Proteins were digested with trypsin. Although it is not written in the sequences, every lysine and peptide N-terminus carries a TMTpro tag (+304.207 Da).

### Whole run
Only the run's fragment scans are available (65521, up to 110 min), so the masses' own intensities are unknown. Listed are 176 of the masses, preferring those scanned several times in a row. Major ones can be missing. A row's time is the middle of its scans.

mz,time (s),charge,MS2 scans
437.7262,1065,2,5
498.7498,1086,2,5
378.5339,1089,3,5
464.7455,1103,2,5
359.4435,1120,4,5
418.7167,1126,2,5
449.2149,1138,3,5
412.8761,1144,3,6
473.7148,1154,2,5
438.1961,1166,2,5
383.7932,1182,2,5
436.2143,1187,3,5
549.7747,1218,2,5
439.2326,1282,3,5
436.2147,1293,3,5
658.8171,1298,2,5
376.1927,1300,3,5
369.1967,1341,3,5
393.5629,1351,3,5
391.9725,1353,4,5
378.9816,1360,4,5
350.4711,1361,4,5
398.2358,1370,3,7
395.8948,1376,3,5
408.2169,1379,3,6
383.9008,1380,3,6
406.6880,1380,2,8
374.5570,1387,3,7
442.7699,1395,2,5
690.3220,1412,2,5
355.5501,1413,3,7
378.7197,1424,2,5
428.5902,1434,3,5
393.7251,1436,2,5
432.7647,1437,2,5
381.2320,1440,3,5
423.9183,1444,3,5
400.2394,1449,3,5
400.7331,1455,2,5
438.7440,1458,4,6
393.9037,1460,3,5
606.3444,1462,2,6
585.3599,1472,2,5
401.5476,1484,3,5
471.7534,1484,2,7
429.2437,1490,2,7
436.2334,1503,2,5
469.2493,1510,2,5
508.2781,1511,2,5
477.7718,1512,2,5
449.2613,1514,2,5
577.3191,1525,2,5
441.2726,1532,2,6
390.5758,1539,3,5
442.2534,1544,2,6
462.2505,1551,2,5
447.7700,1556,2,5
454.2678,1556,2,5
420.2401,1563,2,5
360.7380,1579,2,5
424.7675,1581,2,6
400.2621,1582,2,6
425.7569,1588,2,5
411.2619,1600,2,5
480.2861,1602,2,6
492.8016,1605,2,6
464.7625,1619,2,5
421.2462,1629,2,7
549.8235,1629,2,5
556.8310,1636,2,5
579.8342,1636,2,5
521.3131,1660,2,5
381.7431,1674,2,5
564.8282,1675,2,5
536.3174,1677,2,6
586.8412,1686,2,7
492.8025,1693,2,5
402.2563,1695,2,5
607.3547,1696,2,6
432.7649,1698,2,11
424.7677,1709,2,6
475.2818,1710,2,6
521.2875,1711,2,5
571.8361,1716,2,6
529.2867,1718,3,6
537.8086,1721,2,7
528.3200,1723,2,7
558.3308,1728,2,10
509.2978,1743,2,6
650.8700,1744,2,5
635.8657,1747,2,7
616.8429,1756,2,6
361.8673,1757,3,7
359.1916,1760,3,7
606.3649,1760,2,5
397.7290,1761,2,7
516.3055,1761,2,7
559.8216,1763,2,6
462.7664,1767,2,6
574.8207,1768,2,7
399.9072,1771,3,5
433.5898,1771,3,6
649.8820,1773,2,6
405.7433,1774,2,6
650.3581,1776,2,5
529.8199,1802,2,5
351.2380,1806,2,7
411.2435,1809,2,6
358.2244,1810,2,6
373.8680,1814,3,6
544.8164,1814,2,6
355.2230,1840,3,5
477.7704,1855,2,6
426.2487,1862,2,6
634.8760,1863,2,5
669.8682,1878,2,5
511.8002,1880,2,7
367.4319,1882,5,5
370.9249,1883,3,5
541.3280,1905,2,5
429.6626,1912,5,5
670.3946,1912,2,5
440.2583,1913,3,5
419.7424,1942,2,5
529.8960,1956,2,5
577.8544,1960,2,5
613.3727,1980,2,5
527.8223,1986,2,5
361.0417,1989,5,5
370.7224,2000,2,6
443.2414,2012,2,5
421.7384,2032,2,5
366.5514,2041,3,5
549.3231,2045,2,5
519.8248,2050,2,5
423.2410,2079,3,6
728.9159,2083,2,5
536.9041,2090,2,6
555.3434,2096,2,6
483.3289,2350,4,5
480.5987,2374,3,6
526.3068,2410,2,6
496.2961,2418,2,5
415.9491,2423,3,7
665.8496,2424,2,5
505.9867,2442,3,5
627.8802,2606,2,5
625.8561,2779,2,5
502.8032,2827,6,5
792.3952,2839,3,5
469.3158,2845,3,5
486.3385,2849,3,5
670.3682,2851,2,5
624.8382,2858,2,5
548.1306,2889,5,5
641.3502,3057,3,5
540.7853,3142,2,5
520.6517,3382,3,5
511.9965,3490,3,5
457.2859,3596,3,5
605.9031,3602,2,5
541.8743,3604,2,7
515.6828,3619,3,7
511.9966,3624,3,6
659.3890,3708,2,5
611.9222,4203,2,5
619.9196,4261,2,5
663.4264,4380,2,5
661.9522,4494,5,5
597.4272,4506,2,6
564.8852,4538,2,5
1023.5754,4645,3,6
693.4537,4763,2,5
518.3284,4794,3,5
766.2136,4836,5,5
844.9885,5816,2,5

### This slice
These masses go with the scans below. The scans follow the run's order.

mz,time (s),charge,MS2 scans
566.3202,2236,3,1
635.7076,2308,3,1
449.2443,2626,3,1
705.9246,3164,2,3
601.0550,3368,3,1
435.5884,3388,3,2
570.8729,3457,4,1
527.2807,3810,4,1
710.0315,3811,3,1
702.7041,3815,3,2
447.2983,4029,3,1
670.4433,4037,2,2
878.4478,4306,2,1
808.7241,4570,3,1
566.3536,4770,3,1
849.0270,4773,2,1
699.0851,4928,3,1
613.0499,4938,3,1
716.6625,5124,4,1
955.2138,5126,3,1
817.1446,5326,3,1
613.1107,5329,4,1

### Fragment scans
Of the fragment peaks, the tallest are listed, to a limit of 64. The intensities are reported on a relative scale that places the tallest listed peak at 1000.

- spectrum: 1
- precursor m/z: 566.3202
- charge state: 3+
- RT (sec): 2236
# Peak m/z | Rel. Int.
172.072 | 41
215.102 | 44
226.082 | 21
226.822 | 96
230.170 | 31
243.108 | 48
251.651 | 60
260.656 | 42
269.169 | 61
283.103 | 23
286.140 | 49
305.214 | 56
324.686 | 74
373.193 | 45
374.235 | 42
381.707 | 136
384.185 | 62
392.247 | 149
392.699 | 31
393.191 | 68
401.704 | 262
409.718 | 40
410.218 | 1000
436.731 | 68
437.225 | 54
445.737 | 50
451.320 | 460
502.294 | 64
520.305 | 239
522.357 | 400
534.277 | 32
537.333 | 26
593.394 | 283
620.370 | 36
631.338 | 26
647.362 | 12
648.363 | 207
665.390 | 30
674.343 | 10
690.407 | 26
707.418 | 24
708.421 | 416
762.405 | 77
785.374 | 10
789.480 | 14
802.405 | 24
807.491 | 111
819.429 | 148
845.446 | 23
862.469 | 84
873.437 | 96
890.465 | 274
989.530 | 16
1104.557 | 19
Proposed sequence: SQQNGAVDAAK (confidence 99%)
Peak assignments:
y1 451.320
y2 522.357
y3 593.394
y4 708.421
y5 807.491
b1 392.247
b2 520.305
b3 648.363
b4 762.405
b5 819.429
b6 890.465
b7 989.530
b8 1104.557
y4-H2O 690.407
y5-H2O 789.480
b2-H2O 502.294
b3-NH3 631.338
b5-NH3 802.405
b6-NH3 873.437
a3 620.370
a6 862.469
internal NG 172.072
internal VD 215.102
internal QN 243.108
internal AVD 286.140
cleaved tag 305.214

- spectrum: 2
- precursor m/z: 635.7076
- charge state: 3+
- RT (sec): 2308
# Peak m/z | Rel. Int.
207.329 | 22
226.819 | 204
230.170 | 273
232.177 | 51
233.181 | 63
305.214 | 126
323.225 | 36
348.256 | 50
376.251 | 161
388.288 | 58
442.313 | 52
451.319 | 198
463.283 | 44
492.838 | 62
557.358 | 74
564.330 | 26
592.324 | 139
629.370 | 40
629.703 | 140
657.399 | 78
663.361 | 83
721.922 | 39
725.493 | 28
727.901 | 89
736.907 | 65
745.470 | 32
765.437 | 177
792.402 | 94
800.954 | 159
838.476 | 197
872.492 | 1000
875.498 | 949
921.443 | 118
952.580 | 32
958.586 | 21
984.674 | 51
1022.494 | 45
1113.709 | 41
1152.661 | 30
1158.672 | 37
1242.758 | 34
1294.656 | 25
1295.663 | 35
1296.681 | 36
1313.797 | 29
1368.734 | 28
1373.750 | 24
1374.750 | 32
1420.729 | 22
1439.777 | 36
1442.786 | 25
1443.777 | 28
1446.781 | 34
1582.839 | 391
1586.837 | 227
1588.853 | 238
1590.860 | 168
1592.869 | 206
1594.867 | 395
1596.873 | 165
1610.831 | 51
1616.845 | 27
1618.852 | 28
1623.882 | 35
Proposed sequence: ASEAEETKK (confidence 99%)
Peak assignments:
y1 451.319
y2++ 442.313
y3 984.674
y3++ 492.838
y4 1113.709
y4++ 557.358
y5 1242.758
y6 1313.797
y6++ 657.399
y7++ 721.922
y8++ 765.437
b1 376.251
b2 463.283
b3 592.324
b4 663.361
b5 792.402
b6 921.443
b7 1022.494
b8++ 727.901
a1 348.256
a3 564.330
parent-H2O+++ 629.703
cleaved tag 305.214

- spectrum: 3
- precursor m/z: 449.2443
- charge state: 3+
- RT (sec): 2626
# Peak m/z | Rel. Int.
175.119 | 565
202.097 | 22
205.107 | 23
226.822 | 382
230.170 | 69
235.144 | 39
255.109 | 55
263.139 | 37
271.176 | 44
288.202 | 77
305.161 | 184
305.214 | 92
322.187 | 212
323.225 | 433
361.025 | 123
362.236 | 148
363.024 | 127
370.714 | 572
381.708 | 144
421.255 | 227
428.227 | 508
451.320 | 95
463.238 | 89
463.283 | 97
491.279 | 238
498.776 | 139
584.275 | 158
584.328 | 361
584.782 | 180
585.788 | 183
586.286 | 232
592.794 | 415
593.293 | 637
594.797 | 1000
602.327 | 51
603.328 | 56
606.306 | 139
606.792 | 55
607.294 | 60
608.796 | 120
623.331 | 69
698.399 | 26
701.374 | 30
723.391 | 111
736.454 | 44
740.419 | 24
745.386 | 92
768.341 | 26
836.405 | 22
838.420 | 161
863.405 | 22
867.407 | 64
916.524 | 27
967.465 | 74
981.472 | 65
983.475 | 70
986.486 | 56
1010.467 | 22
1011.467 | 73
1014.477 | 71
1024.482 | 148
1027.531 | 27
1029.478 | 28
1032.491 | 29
Proposed sequence: GEDRYVFR (confidence 99%)
Peak assignments:
y1 175.119
y2 322.187
y3 421.255
y5 740.419
y5++ 370.714
y6++ 428.227
b1 362.236
b2 491.279
b3 606.306
b4++ 381.708
b5++ 463.238
y2-NH3 305.161
y5-NH3 723.391
y6-NH3 838.420
y7-NH3 967.465
b4-NH3 745.386
a2 463.283
internal YV-CO 235.144
internal YV 263.139
cleaved tag 305.214

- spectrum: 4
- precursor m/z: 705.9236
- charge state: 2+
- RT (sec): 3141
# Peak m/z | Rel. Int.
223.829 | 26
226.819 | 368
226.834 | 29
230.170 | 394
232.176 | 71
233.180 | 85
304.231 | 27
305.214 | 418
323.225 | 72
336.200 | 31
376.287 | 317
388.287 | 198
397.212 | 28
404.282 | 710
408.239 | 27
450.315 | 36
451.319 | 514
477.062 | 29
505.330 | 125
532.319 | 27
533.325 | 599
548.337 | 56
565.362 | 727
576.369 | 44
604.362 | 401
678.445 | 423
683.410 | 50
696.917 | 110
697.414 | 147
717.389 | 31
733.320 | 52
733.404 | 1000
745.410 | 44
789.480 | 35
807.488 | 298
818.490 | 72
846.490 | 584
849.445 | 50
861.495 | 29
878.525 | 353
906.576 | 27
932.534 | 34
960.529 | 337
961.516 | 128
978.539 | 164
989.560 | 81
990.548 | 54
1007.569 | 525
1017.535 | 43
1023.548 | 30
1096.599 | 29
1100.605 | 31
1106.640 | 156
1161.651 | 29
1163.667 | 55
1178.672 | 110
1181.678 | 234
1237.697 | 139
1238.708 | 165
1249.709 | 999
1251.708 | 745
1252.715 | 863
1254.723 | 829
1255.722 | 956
Proposed sequence: VEAEINK (confidence 99%)
Peak assignments:
y1 451.319
y2 565.362
y3 678.445
y4 807.488
y5 878.525
y6 1007.569
b1 404.282
b2 533.325
b3 604.362
b4 733.404
b5 846.490
b6 960.529
y2-NH3 548.337
y4-H2O 789.480
y5-NH3 861.495
y6-H2O 989.560
y6-NH3 990.548
a1 376.287
a2 505.330
a3 576.369
a5 818.490
a6 932.534
parent-H2O++ 696.917
parent-NH3++ 697.414
cleaved tag 305.214

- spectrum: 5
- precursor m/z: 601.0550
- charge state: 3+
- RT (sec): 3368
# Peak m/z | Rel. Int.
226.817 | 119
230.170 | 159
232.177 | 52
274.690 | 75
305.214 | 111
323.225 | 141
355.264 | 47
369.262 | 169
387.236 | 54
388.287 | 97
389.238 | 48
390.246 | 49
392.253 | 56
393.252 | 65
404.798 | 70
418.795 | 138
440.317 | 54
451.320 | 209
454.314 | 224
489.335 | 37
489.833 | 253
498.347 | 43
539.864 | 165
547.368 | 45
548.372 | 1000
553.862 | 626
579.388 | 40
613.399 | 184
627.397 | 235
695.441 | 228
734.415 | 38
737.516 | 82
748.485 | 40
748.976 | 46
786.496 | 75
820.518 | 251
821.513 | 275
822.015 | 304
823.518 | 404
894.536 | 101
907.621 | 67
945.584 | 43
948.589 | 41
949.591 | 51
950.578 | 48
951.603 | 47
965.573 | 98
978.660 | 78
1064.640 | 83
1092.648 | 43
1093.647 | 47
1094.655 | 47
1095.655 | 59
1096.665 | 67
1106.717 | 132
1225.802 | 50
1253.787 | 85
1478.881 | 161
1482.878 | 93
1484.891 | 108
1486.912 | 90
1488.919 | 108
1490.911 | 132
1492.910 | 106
Proposed sequence: KVAAQFPK (confidence 99%)
Peak assignments:
y1 451.320
y2 548.372
y2++ 274.690
y3 695.441
y5 894.536
y6 965.573
y7 1064.640
b1 737.516
b1++ 369.262
b2++ 418.795
b3 907.621
b3++ 454.314
b4 978.660
b4++ 489.833
b5 1106.717
b5++ 553.862
b6 1253.787
b6++ 627.397
cleaved tag 305.214

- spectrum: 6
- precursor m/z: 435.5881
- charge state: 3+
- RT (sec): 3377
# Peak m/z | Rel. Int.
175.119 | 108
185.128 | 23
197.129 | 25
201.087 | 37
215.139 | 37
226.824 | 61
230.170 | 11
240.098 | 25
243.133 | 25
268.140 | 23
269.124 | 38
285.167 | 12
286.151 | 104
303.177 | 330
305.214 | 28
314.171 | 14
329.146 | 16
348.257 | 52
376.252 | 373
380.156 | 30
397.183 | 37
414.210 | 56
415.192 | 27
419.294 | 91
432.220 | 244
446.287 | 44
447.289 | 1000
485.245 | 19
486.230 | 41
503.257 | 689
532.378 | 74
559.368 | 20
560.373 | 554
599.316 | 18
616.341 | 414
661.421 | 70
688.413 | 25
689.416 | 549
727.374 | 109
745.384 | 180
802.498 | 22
Proposed sequence: AALELAEQR (confidence 99%)
Peak assignments:
y1 175.119
y2 303.177
y3 432.220
y4 503.257
y5 616.341
y6 745.384
b1 376.252
b2 447.289
b3 560.373
b4 689.416
b5 802.498
y2-H2O 285.167
y2-NH3 286.151
y3-H2O 414.210
y3-NH3 415.192
y4-H2O 485.245
y4-NH3 486.230
y5-NH3 599.316
y6-H2O 727.374
a1 348.257
a2 419.294
a3 532.378
a4 661.421
internal AL 185.128
internal AE 201.087
internal LE-CO 215.139
internal LE 243.133
internal ALE 314.171
internal AEQ 329.146
cleaved tag 305.214

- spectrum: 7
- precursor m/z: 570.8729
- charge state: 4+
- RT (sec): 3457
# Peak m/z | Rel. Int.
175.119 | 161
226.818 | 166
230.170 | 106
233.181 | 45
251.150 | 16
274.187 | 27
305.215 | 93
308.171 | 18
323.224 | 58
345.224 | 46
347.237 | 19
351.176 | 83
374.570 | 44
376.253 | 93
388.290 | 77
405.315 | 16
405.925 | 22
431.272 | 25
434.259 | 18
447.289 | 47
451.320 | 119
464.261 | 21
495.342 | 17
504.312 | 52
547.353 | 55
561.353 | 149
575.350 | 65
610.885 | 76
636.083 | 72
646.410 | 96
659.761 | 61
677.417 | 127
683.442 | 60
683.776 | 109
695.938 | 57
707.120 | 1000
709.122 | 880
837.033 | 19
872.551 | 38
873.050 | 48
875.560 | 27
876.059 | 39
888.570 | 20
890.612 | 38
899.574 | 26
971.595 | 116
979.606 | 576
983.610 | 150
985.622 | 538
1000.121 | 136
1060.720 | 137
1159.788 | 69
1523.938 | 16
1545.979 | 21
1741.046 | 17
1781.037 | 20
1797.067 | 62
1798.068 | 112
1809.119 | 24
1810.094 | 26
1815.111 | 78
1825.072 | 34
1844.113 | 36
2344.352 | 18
Proposed sequence: AAGANKVAVIKAVR (confidence 99%)
Peak assignments:
y1 175.119
y2 274.187
y3 345.224
y5 890.612
y6++ 495.342
y7 1060.720
y8 1159.788
b1 376.253
b2 447.289
b3 504.312
b4 575.350
b6++ 561.353
b7++ 610.885
b8++ 646.410
b9++ 695.938
a4 547.353
cleaved tag 305.215

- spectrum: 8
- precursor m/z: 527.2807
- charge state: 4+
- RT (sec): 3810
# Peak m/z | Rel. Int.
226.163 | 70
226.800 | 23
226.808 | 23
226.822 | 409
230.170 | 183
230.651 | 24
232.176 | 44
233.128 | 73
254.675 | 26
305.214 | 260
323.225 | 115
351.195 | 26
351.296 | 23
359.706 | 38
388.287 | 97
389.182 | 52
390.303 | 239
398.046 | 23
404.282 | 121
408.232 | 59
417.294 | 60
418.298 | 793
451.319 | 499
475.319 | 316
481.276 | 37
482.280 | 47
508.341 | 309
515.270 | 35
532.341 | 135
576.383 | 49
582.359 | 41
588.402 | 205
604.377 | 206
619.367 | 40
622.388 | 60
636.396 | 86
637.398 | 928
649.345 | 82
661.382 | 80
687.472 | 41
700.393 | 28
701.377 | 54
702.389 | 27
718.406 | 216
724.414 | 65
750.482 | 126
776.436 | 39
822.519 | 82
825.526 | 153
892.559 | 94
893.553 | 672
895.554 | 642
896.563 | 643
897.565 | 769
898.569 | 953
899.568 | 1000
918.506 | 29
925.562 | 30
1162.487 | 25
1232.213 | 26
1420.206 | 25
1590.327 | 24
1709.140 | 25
Proposed sequence: INEGPYQFESEGK (confidence 99%)
Peak assignments:
y1 451.319
y1++ 226.163
y2 508.341
y2++ 254.675
y4 724.414
b1 418.298
b2 532.341
b3 661.382
b4 718.406
y3-H2O 619.367
b4-H2O 700.393
b4-NH3 701.377
a1 390.303
internal PYQ 389.182
cleaved tag 305.214

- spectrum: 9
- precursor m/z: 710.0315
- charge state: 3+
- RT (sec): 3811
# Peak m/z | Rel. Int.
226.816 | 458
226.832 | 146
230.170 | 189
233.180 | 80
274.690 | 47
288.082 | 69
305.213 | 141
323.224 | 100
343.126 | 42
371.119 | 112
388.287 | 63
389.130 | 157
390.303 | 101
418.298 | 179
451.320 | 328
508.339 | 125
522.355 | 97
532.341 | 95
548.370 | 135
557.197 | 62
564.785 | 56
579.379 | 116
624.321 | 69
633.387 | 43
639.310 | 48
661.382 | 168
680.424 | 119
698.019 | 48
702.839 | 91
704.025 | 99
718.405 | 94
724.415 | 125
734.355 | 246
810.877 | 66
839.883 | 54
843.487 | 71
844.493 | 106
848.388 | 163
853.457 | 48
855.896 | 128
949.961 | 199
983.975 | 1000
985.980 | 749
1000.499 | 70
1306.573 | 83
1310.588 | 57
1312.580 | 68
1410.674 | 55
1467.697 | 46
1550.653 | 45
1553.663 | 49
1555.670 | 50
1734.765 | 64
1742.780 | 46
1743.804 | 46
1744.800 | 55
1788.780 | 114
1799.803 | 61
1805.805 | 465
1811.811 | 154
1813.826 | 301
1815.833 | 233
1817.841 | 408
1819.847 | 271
Proposed sequence: unknown

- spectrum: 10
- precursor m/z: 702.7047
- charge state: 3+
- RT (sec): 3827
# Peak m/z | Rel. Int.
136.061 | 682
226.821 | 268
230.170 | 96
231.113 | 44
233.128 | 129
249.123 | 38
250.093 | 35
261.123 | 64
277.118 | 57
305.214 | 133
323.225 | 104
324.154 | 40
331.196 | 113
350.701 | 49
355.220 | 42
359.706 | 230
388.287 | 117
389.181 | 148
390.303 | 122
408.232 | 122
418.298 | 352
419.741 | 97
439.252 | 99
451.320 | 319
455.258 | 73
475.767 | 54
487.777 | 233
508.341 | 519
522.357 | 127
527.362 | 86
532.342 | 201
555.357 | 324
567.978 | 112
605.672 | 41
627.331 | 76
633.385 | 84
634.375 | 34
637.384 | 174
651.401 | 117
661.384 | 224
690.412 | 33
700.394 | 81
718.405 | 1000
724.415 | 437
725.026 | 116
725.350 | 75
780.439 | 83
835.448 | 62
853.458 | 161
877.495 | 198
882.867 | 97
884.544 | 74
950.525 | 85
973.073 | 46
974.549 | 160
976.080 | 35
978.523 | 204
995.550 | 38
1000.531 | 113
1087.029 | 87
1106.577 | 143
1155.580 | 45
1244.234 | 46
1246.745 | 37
The same neutral mass as scan 8, at another charge and at about the same time. The peaks in common include that scan's b1, b2, b3, b4, y1, y2 and y4.
Proposed sequence: INEGPYQFESEGK (confidence 99%)
Peak assignments:
y1 451.320
y2 508.341
y3 637.384
y4 724.415
y5 853.458
y6 1000.531
b1 418.298
b2 532.342
b3 661.384
b4 718.405
b6 978.523
b7 1106.577
y5-H2O 835.448
b4-H2O 700.394
a1 390.303
a3 633.385
a4 690.412
a6 950.525
internal PY-CO 233.128
internal FE-CO 249.123
internal PY 261.123
internal FE 277.118
internal PYQ 389.181
cleaved tag 305.214

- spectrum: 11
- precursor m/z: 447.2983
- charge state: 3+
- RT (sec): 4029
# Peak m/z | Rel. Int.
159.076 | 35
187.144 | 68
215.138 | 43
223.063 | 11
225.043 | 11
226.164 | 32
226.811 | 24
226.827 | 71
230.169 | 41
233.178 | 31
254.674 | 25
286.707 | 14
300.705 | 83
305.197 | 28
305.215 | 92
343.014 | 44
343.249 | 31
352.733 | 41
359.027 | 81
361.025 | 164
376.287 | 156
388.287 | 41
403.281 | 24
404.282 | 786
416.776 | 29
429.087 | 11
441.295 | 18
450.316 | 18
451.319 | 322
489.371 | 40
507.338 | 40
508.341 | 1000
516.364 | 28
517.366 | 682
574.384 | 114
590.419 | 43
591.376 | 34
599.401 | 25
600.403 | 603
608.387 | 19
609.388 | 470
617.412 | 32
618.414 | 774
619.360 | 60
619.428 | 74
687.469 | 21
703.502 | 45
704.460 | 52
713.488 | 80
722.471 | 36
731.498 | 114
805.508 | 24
Proposed sequence: VITLTGK (confidence 99%)
Peak assignments:
y1 451.319
y1++ 226.164
y2 508.341
y2++ 254.674
y3 609.388
y3++ 305.197
y4 722.471
b1 404.282
b2 517.366
b3 618.414
b4 731.498
y3-H2O 591.376
y4-H2O 704.460
y4-H2O++ 352.733
y5-H2O 805.508
b3-H2O 600.403
b4-H2O 713.488
a1 376.287
a2 489.371
a3 590.419
a4 703.502
parent-H2O+++ 441.295
internal TG 159.076
internal IT-CO 187.144
internal IT 215.138
cleaved tag 305.215

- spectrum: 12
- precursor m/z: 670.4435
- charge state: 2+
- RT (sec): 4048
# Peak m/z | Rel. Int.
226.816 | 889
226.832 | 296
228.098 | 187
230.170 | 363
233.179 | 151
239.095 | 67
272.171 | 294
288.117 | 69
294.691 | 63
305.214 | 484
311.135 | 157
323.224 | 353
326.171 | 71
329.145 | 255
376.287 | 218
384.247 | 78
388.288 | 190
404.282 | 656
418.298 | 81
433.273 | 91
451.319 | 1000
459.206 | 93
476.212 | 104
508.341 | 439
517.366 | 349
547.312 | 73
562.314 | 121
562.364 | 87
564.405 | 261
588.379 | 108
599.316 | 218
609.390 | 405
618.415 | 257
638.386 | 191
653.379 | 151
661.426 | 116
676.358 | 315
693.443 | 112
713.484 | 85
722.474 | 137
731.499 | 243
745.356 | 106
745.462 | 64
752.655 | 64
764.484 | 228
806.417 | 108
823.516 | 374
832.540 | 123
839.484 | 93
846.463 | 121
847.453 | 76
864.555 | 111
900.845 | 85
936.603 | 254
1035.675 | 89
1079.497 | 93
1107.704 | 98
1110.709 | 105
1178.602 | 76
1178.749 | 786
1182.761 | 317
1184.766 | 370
Same neutral mass as scan 11, at another charge and at about the same time. Recurring here: scan 11's b1, b2, b3, b4, y1, y2, y3 and y4.
Proposed sequence: VITLTGK (confidence 99%)
Peak assignments:
y1 451.319
y2 508.341
y3 609.390
y4 722.474
y5 823.516
y6 936.603
b1 404.282
b2 517.366
b3 618.415
b4 731.499
b5 832.540
b4-H2O 713.484
a1 376.287
cleaved tag 305.214
Likely co-fragmented peptide: GANEIGYGAADTVNSISVSDK/4 at m/z 669.85, with b2 433.273, b3 547.312, y3 653.379, b4 676.358, y5 839.484, b6 846.463

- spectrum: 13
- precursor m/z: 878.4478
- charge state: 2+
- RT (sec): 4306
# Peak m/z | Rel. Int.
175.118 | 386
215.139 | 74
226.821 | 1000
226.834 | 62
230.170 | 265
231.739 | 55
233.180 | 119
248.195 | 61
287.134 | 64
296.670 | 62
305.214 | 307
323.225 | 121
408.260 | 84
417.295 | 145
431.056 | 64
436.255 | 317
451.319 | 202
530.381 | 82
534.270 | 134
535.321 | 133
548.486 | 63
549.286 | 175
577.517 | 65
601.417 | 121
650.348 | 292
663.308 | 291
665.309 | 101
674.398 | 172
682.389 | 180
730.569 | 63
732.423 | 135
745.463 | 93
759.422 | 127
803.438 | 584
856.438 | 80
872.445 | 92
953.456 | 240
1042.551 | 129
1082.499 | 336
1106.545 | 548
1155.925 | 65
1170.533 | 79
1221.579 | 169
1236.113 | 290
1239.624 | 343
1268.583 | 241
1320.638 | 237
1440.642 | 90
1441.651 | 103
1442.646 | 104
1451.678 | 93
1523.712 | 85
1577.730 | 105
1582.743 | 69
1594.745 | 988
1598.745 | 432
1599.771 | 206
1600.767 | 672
Proposed sequence: MVDTSDEWIVTR (confidence 99%)
Peak assignments:
y1 175.118
y5 674.398
y6 803.438
y9 1106.545
y10 1221.579
y11 1320.638
b1 436.255
b2 535.321
b3 650.348
b6 953.456
b7 1082.499
b8 1268.583
a1 408.260
cleaved tag 305.214

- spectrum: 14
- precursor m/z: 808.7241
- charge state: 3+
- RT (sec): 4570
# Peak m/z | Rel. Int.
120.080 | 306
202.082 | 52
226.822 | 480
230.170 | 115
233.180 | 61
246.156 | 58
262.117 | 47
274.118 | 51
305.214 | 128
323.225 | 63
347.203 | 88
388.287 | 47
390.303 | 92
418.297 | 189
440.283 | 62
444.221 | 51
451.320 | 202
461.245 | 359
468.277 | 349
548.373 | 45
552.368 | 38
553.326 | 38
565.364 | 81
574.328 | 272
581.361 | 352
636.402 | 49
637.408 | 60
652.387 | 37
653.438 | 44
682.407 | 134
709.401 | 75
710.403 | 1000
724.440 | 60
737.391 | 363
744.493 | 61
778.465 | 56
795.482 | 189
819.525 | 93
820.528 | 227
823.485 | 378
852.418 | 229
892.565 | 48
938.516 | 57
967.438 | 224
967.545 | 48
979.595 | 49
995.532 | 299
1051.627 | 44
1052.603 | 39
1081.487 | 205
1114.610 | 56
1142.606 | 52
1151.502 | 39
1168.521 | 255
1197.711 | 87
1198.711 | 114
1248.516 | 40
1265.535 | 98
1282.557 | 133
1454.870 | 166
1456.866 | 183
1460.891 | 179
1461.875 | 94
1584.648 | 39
Proposed sequence: YLEIN[Deamidated]GFNSNDDYINTAR (confidence 99%)
Peak assignments:
y2 246.156
y3 347.203
y4 461.245
y5 574.328
y6 737.391
y7 852.418
y8 967.438
y9 1081.487
y10 1168.521
y11 1282.557
b1 468.277
b2 581.361
b3 710.403
b4 823.485
b5 938.516
b6 995.532
b7 1142.606
y4-NH3 444.221
y10-NH3 1151.502
y11-NH3 1265.535
y14-NH3 1584.648
a1 440.283
a3 682.407
a6 967.545
a7 1114.610
internal NS 202.082
internal FN 262.117
immonium F 120.080
cleaved tag 305.214

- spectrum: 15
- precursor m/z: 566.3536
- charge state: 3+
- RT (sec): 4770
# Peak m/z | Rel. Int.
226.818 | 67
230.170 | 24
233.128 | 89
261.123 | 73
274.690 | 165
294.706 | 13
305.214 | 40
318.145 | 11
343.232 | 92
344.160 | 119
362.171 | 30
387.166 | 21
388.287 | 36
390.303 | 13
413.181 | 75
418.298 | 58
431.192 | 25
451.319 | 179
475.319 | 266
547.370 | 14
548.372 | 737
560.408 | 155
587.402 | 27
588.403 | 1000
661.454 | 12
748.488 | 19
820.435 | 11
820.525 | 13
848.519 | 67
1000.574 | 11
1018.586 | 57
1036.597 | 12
Proposed sequence: LGIPYTSLPK (confidence 99%)
Peak assignments:
y1 451.319
y2 548.372
y2++ 274.690
y3 661.454
y4 748.488
b1 418.298
b2 475.319
b3 588.403
b5 848.519
b7 1036.597
b7-H2O 1018.586
a1 390.303
a3 560.408
a5 820.525
internal PY-CO 233.128
internal PY 261.123
internal PYT-H2O 344.160
internal PYT 362.171
cleaved tag 305.214

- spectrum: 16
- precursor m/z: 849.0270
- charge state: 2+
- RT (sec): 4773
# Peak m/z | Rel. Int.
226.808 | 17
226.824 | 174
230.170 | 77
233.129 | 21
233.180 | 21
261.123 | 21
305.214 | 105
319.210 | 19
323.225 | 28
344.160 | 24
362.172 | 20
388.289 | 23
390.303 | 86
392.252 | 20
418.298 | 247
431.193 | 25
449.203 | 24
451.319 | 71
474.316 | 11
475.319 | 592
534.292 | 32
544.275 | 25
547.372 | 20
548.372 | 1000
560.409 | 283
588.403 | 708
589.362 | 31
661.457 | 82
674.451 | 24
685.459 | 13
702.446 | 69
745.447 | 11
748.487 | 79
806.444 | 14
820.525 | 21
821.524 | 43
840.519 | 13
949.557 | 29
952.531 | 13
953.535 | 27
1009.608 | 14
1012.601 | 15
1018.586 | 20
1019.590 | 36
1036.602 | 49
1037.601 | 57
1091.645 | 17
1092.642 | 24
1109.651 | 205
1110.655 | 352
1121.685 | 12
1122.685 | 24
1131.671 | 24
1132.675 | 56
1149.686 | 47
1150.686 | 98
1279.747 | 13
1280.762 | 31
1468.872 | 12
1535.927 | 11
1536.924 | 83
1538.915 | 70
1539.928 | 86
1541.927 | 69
The same neutral mass as scan 15, at another charge and at about the same time. Recurring here: that scan's b1, b2, b3, b7, y1, y2, y3 and y4.
Proposed sequence: LGIPYTSLPK (confidence 99%)
Peak assignments:
y1 451.319
y2 548.372
y3 661.457
y4 748.487
y6 1012.601
y7 1109.651
y9 1279.747
b1 418.298
b2 475.319
b3 588.403
b4 685.459
b7 1036.602
b8 1149.686
y7-H2O 1091.645
b7-H2O 1018.586
b8-H2O 1131.671
a1 390.303
a3 560.409
a8 1121.685
parent-NH3++ 840.519
internal PY-CO 233.129
internal PY 261.123
internal PYT-H2O 344.160
internal PYT 362.172
internal PYTS 449.203
cleaved tag 305.214
b7 13C 1037.601

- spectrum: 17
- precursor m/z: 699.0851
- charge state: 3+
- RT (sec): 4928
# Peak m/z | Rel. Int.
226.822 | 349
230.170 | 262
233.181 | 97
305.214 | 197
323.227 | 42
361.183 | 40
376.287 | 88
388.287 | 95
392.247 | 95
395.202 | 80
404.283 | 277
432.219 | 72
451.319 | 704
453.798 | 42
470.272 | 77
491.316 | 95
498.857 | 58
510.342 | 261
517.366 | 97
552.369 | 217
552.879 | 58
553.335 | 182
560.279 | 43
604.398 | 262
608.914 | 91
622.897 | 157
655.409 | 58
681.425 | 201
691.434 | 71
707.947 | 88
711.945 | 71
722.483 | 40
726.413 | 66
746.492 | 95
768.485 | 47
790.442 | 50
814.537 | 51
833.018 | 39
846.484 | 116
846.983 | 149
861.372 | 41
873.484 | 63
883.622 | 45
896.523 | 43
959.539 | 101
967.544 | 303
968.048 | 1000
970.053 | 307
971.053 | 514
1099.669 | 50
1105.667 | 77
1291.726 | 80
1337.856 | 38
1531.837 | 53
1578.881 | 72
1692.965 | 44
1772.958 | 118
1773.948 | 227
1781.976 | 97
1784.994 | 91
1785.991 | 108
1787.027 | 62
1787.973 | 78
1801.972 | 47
Proposed sequence: VLSSIADKLQAGER (confidence 99%)
Peak assignments:
y3 361.183
y4 432.219
y5 560.279
y7 1105.667
y7++ 553.335
y9 1291.726
y12 1578.881
y13++ 846.484
b1 404.283
b2 517.366
b3 604.398
b4 691.434
b8++ 711.945
b9++ 768.485
a1 376.287
cleaved tag 305.214
y13++ 13C 846.983

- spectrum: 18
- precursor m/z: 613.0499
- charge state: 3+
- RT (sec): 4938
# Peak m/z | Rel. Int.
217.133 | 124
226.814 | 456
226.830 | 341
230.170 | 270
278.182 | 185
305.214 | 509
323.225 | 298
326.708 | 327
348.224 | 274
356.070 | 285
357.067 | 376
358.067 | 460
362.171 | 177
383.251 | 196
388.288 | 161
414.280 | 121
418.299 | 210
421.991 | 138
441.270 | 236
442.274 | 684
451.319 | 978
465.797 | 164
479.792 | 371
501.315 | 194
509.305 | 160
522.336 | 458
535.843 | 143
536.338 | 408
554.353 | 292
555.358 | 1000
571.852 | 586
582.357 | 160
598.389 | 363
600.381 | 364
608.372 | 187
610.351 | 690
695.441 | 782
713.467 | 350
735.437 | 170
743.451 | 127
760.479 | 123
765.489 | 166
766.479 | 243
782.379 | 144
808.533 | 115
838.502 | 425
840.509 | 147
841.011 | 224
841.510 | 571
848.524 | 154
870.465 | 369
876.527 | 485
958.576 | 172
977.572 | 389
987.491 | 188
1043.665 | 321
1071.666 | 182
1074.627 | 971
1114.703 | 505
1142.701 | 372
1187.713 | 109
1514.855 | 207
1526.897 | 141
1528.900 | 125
Proposed sequence: RLWPTIAPFK (confidence 99%)
Peak assignments:
y1 451.319
y2 598.389
y3 695.441
y3++ 348.224
y4 766.479
b3 760.479
b5 958.576
b5++ 479.792
b6 1071.666
b6++ 536.338
b7 1142.701
b7++ 571.852
b3-NH3 743.451
b4-NH3 840.509
a6 1043.665
a7 1114.703
cleaved tag 305.214
Likely co-fragmented peptide: HLPLPTYLVVQVR/3 at m/z 613.71, with y4 501.315, b2 555.358, y5 600.381, y6 713.467, b4 765.489, y7 876.527, y8 977.572, y9 1074.627, y10 1187.713

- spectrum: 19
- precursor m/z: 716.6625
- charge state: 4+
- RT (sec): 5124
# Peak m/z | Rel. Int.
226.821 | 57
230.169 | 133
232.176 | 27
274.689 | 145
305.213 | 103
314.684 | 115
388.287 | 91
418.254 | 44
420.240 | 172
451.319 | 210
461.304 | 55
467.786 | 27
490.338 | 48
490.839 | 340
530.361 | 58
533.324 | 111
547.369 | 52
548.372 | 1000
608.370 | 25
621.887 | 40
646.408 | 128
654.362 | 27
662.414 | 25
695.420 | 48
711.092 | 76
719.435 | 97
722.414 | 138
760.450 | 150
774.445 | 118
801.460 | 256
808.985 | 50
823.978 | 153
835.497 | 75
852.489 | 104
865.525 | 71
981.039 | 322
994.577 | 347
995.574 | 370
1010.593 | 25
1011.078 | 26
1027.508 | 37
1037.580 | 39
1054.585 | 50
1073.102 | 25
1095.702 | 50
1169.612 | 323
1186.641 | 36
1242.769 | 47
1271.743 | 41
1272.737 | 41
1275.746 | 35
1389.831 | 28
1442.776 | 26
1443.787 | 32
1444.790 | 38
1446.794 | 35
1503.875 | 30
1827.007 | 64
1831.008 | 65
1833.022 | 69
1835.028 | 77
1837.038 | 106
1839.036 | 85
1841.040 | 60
Proposed sequence: GVFNLVLGRGETVGQELAGNPK (confidence 99%)
Peak assignments:
y1 451.319
y2 548.372
y2++ 274.689
y3 662.414
y4 719.435
b2 461.304
b3 608.370
b4 722.414
b5 835.497
b12++ 774.445
b13++ 823.978
b14++ 852.489
b16++ 981.039
b17++ 1037.580
b18++ 1073.102
y2-H2O 530.361
b9-H2O 1242.769
b9-H2O++ 621.887
cleaved tag 305.213
Likely co-fragmented peptide: DLLNFFDKPK/3 at m/z 717.10, with b2 533.324, b3 646.408, b4 760.450, b6 1054.585, y4 1095.702, b7 1169.612, y6 1389.831, y7 1503.875

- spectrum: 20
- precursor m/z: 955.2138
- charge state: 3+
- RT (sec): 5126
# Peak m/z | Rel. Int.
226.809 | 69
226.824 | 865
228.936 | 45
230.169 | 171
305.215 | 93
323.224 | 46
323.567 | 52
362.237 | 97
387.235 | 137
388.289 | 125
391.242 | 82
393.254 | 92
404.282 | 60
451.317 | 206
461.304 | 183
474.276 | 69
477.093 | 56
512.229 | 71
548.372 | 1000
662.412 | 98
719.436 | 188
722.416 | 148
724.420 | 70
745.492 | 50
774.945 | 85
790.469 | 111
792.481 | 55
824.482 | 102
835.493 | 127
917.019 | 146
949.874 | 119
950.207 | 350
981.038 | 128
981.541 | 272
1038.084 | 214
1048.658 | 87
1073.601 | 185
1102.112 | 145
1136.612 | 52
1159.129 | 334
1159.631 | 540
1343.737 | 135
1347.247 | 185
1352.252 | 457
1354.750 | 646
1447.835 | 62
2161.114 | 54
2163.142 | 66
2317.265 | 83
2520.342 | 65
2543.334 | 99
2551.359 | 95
Same neutral mass as scan 19, at another charge and at about the same time. Recurring here: scan 19's b2, b4, b5, b16++, y1, y2, y3 and y4.
Proposed sequence: GVFNLVLGRGETVGQELAGNPK (confidence 90%)
Peak assignments:
y1 451.317
y2 548.372
y3 662.412
y4 719.436
y5 790.469
b1 362.237
b2 461.304
b4 722.416
b5 835.493
b16++ 981.038
cleaved tag 305.215
b16++ 13C 981.541

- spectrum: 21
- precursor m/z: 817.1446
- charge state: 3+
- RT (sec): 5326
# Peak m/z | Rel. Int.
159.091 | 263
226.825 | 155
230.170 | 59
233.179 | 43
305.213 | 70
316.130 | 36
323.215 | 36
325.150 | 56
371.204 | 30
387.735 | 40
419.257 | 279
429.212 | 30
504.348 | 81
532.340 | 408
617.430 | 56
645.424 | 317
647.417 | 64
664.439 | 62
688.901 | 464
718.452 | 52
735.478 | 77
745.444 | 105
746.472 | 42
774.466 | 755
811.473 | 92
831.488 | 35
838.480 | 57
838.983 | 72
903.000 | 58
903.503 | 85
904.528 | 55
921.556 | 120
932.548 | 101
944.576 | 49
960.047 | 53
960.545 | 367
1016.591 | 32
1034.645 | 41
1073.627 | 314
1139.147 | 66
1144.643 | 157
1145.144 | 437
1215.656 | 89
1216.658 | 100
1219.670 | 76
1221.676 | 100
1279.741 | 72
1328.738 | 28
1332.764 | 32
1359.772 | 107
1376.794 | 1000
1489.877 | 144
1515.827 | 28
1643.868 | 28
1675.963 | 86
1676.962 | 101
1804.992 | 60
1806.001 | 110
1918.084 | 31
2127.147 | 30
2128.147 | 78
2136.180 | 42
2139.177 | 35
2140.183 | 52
Proposed sequence: NLIEWLPGSTIWAGKR (confidence 99%)
Peak assignments:
y3 664.439
y4 735.478
y5 921.556
y6 1034.645
y9 1279.741
y10 1376.794
y10++ 688.901
y11 1489.877
y11++ 745.444
y12 1675.963
y12++ 838.480
y13 1804.992
y13++ 903.000
y14 1918.084
b1 419.257
b2 532.340
b3 645.424
b4 774.466
b5 960.545
b6 1073.627
y3-NH3 647.417
y4-NH3 718.452
y5-NH3 904.528
y10-NH3 1359.772
a2 504.348
a3 617.430
a4 746.472
a5 932.548
parent-NH3+++ 811.473
internal EW 316.130
internal IWA 371.204
internal IEW 429.212
immonium W 159.091
cleaved tag 305.213
y12++ 13C 838.983
y13++ 13C 903.503
y12 13C 1676.962
y13 13C 1806.001

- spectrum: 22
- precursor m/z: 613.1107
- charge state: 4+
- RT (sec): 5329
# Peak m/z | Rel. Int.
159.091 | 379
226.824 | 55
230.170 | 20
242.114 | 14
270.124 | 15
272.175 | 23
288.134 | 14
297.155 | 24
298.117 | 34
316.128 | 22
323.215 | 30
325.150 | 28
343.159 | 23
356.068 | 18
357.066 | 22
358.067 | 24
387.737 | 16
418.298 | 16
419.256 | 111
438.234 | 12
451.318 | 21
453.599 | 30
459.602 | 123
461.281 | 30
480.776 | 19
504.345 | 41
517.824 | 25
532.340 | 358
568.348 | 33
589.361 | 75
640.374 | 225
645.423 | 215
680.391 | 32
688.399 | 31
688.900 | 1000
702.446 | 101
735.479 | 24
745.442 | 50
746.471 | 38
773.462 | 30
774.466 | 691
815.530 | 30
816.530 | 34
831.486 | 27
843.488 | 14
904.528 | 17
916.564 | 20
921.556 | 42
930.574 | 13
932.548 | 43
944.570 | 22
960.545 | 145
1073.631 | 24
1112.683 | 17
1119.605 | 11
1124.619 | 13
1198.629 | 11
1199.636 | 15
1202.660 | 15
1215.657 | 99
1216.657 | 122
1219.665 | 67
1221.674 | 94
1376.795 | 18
Same neutral mass as scan 21, in a different charge state and at about the same time. Shared peaks include scan 21's b4, b5, b6, y4, y5, y10, y10++ and y11++.
Proposed sequence: NLIEWLPGSTIWAGKR (confidence 99%)
Peak assignments:
y4 735.479
y5 921.556
y5++ 461.281
y6++ 517.824
y7++ 568.348
y9++ 640.374
y10 1376.795
y10++ 688.900
y10+++ 459.602
y11++ 745.442
b1 419.256
b2 532.340
b3 645.423
b4 774.466
b5 960.545
b6 1073.631
y5-NH3 904.528
y10-NH3++ 680.391
a2 504.345
a4 746.471
a5 932.548
internal PGS 242.114
internal EW-CO 288.134
internal EW-H2O 298.117
internal EW 316.128
internal PGST 343.159
immonium W 159.091

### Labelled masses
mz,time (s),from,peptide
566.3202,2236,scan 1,SQQNGAVDAAK
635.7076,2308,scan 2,ASEAEETKK
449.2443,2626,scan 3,GEDRYVFR
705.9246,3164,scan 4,VEAEINK
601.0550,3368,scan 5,KVAAQFPK
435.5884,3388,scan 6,AALELAEQR
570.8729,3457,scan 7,AAGANKVAVIKAVR
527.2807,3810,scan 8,INEGPYQFESEGK
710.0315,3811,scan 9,no label
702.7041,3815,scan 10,INEGPYQFESEGK
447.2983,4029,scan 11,VITLTGK
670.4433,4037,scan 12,VITLTGK
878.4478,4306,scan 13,MVDTSDEWIVTR
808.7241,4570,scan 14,YLEIN[Deamidated]GFNSNDDYINTAR
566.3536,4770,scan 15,LGIPYTSLPK
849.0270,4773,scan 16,LGIPYTSLPK
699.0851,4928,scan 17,VLSSIADKLQAGER
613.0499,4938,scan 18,RLWPTIAPFK
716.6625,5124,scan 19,GVFNLVLGRGETVGQELAGNPK
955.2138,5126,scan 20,GVFNLVLGRGETVGQELAGNPK
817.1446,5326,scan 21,NLIEWLPGSTIWAGKR
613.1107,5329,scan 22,NLIEWLPGSTIWAGKR